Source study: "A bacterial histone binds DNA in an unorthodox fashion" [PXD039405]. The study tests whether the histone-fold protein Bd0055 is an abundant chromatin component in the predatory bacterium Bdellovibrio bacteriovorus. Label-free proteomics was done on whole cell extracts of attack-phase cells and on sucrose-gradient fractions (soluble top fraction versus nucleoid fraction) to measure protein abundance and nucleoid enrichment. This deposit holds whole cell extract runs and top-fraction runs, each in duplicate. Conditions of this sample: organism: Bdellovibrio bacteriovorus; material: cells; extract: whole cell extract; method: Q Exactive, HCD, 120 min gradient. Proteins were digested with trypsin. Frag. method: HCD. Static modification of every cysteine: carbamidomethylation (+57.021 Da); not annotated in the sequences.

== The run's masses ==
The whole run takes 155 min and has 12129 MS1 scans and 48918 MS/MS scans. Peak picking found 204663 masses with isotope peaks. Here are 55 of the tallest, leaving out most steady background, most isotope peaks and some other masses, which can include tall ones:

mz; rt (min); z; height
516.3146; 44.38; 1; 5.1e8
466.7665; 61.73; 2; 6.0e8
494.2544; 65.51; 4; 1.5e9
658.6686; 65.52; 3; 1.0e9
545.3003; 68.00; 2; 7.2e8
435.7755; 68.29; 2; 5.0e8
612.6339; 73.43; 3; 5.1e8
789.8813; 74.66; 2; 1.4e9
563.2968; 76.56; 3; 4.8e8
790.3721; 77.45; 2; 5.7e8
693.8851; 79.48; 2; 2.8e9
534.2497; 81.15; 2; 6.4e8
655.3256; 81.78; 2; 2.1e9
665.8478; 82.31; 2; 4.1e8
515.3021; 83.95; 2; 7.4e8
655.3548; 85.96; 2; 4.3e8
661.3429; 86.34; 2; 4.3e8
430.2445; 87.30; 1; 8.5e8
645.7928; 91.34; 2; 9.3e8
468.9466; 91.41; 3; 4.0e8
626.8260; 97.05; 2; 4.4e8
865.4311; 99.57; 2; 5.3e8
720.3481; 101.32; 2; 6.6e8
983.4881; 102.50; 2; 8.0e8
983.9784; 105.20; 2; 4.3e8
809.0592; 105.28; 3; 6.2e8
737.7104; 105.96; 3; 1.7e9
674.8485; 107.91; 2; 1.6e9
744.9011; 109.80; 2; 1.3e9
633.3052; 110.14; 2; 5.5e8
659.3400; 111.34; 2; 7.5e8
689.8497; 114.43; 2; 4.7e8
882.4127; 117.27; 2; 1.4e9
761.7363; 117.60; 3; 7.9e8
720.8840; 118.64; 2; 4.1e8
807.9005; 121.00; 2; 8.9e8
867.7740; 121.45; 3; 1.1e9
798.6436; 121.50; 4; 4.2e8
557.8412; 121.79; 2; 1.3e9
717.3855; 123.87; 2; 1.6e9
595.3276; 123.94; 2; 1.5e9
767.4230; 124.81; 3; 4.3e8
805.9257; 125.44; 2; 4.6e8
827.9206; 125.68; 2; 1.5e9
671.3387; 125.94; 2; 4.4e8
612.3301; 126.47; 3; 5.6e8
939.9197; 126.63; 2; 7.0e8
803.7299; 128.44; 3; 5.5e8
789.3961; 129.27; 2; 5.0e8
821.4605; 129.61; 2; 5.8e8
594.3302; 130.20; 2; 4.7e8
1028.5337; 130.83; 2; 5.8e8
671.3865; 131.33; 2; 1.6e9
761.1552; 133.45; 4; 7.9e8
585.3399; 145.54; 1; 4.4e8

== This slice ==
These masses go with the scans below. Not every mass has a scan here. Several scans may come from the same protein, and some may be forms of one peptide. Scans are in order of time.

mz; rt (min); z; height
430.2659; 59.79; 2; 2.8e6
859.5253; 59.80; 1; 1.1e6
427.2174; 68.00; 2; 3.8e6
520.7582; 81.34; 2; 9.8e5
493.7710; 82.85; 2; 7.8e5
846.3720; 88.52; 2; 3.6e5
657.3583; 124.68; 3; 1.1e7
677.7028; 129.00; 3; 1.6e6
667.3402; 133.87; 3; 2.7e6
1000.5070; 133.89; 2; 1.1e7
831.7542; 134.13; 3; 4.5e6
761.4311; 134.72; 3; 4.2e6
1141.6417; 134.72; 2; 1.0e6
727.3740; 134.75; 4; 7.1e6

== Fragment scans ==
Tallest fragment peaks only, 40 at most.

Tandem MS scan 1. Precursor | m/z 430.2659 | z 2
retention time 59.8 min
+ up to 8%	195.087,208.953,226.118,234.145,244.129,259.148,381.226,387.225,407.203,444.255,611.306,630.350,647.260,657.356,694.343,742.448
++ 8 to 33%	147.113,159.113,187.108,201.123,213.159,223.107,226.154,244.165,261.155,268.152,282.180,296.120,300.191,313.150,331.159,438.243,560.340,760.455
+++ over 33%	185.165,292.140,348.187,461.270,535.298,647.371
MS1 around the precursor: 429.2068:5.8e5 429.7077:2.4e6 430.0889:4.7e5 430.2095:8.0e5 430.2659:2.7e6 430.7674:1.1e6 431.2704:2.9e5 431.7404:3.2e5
Assigned peaks:
y1: 147.113
y2: 261.155
y3: 348.187
y4: 461.270
y5: 560.340
y6: 647.371
y7: 760.455
b2: 213.159
b3: 300.191
y2-NH3: 244.129
y3-NH3: 331.159
y6-NH3: 630.350
y7-H2O: 742.448
b3-H2O: 282.180
a2: 185.165
SV-CO internal: 159.113
SV internal: 187.108
LS internal: 201.123
SVIS internal: 387.225
Peptide candidates:
1) VLSVISNK | 99%

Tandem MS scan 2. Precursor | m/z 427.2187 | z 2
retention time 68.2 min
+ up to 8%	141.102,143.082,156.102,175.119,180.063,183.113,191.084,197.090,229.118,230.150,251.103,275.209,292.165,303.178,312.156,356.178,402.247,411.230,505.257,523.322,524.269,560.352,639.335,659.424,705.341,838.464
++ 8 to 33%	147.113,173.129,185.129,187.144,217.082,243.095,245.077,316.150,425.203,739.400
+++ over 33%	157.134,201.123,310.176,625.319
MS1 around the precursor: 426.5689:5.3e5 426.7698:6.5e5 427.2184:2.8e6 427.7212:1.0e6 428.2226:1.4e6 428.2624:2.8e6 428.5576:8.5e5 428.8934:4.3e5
Assigned peaks:
y1: 147.113
y2: 310.176
y3: 425.203
y4: 524.269
y5: 625.319
b2: 229.118
y2-H2O: 292.165
b3-H2O: 312.156
a2: 201.123
TVD internal: 316.150
Peptide candidates:
1) DITVDYK | 99%

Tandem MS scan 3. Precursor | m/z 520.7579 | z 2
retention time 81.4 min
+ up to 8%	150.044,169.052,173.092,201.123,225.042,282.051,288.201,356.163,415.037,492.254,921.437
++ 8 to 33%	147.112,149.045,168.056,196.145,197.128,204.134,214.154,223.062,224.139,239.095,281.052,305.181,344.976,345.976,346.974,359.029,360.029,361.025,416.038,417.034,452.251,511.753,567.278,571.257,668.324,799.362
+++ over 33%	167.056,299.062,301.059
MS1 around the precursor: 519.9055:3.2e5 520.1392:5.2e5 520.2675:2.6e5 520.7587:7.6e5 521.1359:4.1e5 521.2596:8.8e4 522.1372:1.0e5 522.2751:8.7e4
Assigned peaks:
y1: 147.112
y2: 204.134
y3: 305.181
y4: 452.251
y5: 567.278
y6: 668.324
y7: 799.362
b2-H2O: 224.139
b3-NH3: 356.163
b5-H2O: 571.257
a2: 214.154
parent-H2O++: 511.753
Peptide candidates:
1) QLMTDFTGK | 99%

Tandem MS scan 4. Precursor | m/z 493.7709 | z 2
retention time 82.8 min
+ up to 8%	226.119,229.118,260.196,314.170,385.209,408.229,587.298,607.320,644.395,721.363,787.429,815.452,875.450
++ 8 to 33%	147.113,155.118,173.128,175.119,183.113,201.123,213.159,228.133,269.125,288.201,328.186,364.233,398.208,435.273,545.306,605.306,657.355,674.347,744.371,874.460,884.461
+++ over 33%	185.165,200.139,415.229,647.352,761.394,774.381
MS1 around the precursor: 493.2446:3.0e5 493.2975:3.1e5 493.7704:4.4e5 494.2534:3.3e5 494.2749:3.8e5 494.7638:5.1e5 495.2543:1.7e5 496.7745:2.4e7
Assigned peaks:
y1: 147.113
y4: 415.229
y7: 774.381
b2: 213.159
b3: 328.186
a2: 185.165
PGN internal: 269.125
Peptide candidates:
1) LVDLMPGNK | 95%

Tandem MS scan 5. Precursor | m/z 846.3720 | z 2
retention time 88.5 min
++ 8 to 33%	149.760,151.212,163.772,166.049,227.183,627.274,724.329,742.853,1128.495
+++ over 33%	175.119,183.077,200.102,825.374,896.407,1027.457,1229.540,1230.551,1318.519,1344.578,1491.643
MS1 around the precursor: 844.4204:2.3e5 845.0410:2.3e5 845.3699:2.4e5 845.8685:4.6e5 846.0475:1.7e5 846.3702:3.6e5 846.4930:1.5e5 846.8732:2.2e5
Assigned peaks:
y1: 175.119
y5: 724.329
y6: 825.374
y7: 896.407
y8: 1027.457
y9: 1128.495
y10: 1229.540
y11: 1344.578
y12: 1491.643
b2: 200.102
b2-NH3: 183.077
y10 M+1: 1230.551
Peptide candidates:
1) AQFDTTMATQYEER as its M+1 isotope | 99%

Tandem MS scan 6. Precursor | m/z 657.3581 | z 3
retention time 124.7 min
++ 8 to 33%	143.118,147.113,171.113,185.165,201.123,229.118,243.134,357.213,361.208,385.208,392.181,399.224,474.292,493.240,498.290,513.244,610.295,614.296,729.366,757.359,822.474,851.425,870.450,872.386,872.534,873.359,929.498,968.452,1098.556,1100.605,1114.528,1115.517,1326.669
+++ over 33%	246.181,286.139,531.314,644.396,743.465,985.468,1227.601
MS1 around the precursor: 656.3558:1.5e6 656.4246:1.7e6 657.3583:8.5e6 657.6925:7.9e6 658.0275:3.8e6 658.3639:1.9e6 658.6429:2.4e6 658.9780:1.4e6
Assigned peaks:
y1: 147.113
y2: 246.181
y3: 361.208
y4: 474.292
y5: 531.314
y6: 644.396
y7: 743.465
b2: 171.113
b6: 610.295
b7: 757.359
b8: 870.450
b9: 985.468
b9++: 493.240
b10: 1098.556
b11: 1227.601
b12: 1326.669
b9-NH3: 968.452
a2: 143.118
a7: 729.366
ID-CO internal: 201.123
ID internal: 229.118
IE internal: 243.134
GLD internal: 286.139
GLDV internal: 385.208
EVIG internal: 399.224
HFID internal: 513.244
Peptide candidates:
1) LGNSTHFIDIEVIGLDVK | 99%

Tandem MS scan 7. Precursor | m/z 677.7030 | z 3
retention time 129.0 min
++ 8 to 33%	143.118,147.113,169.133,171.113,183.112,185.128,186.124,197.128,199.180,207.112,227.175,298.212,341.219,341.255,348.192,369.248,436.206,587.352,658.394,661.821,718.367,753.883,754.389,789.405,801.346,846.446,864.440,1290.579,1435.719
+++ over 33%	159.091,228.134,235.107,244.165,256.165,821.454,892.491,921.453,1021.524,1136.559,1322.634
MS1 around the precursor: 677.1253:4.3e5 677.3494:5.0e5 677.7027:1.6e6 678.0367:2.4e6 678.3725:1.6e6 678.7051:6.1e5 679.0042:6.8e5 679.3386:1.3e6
Assigned peaks:
y1: 147.113
y2: 244.165
y6: 587.352
y7: 658.394
y8: 821.454
y9: 892.491
y10: 1021.524
y11: 1136.559
y12: 1322.634
y12++: 661.821
y13: 1435.719
y13++: 718.367
y14++: 753.883
y15++: 789.405
b3: 228.134
b4: 341.219
AV-CO internal: 143.118
AV internal: 171.113
LA internal: 185.128
GK internal: 186.124
LL-CO internal: 199.180
AY-CO internal: 207.112
LL internal: 227.175
AY internal: 235.107
LAA internal: 256.165
LLA internal: 298.212
LLAA internal: 369.248
imm(W): 159.091
y14++ M+1: 754.389
Peptide candidates:
1) GAVLLAALWDEAYASAGKPK | 99%

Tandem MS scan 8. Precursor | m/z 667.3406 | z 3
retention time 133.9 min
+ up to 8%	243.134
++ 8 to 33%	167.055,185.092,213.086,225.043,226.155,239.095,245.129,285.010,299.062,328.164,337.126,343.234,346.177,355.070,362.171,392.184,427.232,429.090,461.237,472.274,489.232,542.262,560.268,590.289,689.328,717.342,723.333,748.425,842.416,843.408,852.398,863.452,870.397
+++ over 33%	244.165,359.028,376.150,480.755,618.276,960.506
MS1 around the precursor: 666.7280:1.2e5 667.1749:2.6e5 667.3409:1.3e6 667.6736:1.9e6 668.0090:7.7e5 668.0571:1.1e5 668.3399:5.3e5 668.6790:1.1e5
Assigned peaks:
y2: 244.165
y3: 343.234
y4: 472.274
y6: 748.425
y7: 863.452
y8: 960.506
y8++: 480.755
b6: 723.333
b7: 870.397
y2-H2O: 226.155
b5-H2O: 590.289
b7-H2O: 852.398
PFT-H2O internal: 328.164
PFT internal: 346.177
VDF internal: 362.171
PDY internal: 376.150
DYI internal: 392.184
VDFV internal: 461.237
PDYI internal: 489.232
PFTVD internal: 560.268
PDYIE internal: 618.276
PDYIEV internal: 717.342
Peptide candidates:
1) YPFTVDFVAPDYIEVPK | 99%

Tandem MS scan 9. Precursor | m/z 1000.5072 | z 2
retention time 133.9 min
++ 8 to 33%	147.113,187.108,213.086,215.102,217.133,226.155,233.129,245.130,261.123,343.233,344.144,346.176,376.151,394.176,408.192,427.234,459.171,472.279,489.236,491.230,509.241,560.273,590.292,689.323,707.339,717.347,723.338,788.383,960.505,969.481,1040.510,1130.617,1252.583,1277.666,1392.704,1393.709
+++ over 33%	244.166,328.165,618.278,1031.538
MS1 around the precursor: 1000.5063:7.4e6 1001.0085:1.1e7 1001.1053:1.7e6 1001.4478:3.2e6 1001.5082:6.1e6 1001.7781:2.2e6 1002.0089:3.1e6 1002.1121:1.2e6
Same neutral mass as scan 8, in a different charge state and at about the same time. Shared peaks include scan 8's b6, y2, y3, y4 and y8.
Assigned peaks:
y1: 147.113
y2: 244.166
y3: 343.233
y4: 472.279
y8: 960.505
y9: 1031.538
y10: 1130.617
y11: 1277.666
y12: 1392.704
b2: 261.123
b3: 408.192
b4: 509.241
b6: 723.338
b8: 969.481
b9: 1040.510
b11: 1252.583
y2-H2O: 226.155
b4-H2O: 491.230
b5-H2O: 590.292
a2: 233.129
VD-CO internal: 187.108
PD internal: 213.086
VD internal: 215.102
PF-CO internal: 217.133
PF internal: 245.130
PFT-H2O internal: 328.165
PFT internal: 346.176
PDY internal: 376.151
PDYI internal: 489.236
PFTVD internal: 560.273
PDYIE internal: 618.278
PFTVDF internal: 707.339
PDYIEV internal: 717.347
y12 M+1: 1393.709
Peptide candidates:
1) YPFTVDFVAPDYIEVPK | 99%

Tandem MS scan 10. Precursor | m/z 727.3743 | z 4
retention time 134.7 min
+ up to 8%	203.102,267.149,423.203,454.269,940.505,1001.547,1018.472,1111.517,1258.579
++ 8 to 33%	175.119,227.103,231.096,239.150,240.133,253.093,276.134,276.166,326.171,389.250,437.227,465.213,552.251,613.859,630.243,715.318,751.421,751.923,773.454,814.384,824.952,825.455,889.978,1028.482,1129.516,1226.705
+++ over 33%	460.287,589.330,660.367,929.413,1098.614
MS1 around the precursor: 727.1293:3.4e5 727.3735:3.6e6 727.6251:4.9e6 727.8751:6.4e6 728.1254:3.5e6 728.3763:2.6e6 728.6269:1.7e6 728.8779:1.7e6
Assigned peaks:
y1: 175.119
y2: 276.166
y3: 389.250
y4: 460.287
y5: 589.330
y6: 660.367
y7: 773.454
y10: 1098.614
y11: 1226.705
y11++: 613.859
y13++: 751.421
y14++: 824.952
b3: 437.227
b4: 552.251
b5: 715.318
b6: 814.384
b7: 929.413
b7++: 465.213
b8: 1028.482
b9: 1129.516
b10: 1258.579
b9-H2O: 1111.517
TE-CO internal: 203.102
PE internal: 227.103
TE internal: 231.096
HD internal: 253.093
FQ internal: 276.134
PEV internal: 326.171
FFQ internal: 423.203
KPEV internal: 454.269
y13++ M+1: 751.923
y14++ M+1: 825.455
Peptide candidates:
1) WLHDYVDVTEFFQKPEVLAEALTR | 99%

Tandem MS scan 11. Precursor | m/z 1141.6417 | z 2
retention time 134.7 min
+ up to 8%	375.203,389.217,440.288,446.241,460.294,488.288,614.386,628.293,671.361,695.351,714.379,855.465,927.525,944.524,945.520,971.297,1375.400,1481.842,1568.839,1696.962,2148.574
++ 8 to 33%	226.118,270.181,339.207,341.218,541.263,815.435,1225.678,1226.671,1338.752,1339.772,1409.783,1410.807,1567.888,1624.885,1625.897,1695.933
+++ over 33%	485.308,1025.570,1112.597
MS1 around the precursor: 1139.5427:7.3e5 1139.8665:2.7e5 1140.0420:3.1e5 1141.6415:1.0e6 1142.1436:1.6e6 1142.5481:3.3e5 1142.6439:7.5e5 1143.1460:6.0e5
Assigned peaks:
y5: 485.308
y7: 714.379
y8: 815.435
y10: 1025.570
y11: 1112.597
y12: 1225.678
y13: 1338.752
y14: 1409.783
y16: 1567.888
y17: 1624.885
y18: 1695.933
b3: 270.181
b5: 440.288
b11: 944.524
b10-H2O: 855.465
PGA internal: 226.118
GIVA internal: 341.218
VAFA internal: 389.217
PLTND internal: 541.263
y12 M+1: 1226.671
y17 M+1: 1625.897
Peptide candidates:
1) VGIVAFAGSAALLSPLTNDPGAIK | 98%

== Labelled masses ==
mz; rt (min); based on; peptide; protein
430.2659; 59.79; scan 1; VLSVISNK; S1/P1 Nuclease (Q6MQM4)
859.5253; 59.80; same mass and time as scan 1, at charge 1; VLSVISNK; S1/P1 Nuclease (Q6MQM4)
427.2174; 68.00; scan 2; DITVDYK; S1/P1 Nuclease (Q6MQM4)
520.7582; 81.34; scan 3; QLMTDFTGK; S1/P1 Nuclease (Q6MQM4)
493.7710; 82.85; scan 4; LVDLMPGNK; batB
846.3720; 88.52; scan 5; AQFDTTMATQYEER as its M+1 isotope; batB
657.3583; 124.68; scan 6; LGNSTHFIDIEVIGLDVK; S1/P1 Nuclease (Q6MQM4)
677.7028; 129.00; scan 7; GAVLLAALWDEAYASAGKPK; S1/P1 Nuclease (Q6MQM4)
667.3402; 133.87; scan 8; YPFTVDFVAPDYIEVPK; S1/P1 Nuclease (Q6MQM4)
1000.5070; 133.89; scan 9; YPFTVDFVAPDYIEVPK; S1/P1 Nuclease (Q6MQM4)
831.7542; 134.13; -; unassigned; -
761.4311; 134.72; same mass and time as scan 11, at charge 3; VGIVAFAGSAALLSPLTNDPGAIK; batB
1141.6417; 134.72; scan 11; VGIVAFAGSAALLSPLTNDPGAIK; batB
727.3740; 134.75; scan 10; WLHDYVDVTEFFQKPEVLAEALTR; pheT

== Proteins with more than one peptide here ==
- Scans 1, 2, 3, 6, 7, 8 and 9: 6 peptides of S1/P1 Nuclease (Bd0441, Q6MQM4). These scans cover residues 72-105, 248-255, 307-326 and 335-351 of its 356 residues.
- Scans 4, 5 and 11: 3 peptides of VWFA domain-containing protein (batB, Q6MJI4). These scans cover residues 122-154 and 304-317 of its 354 residues.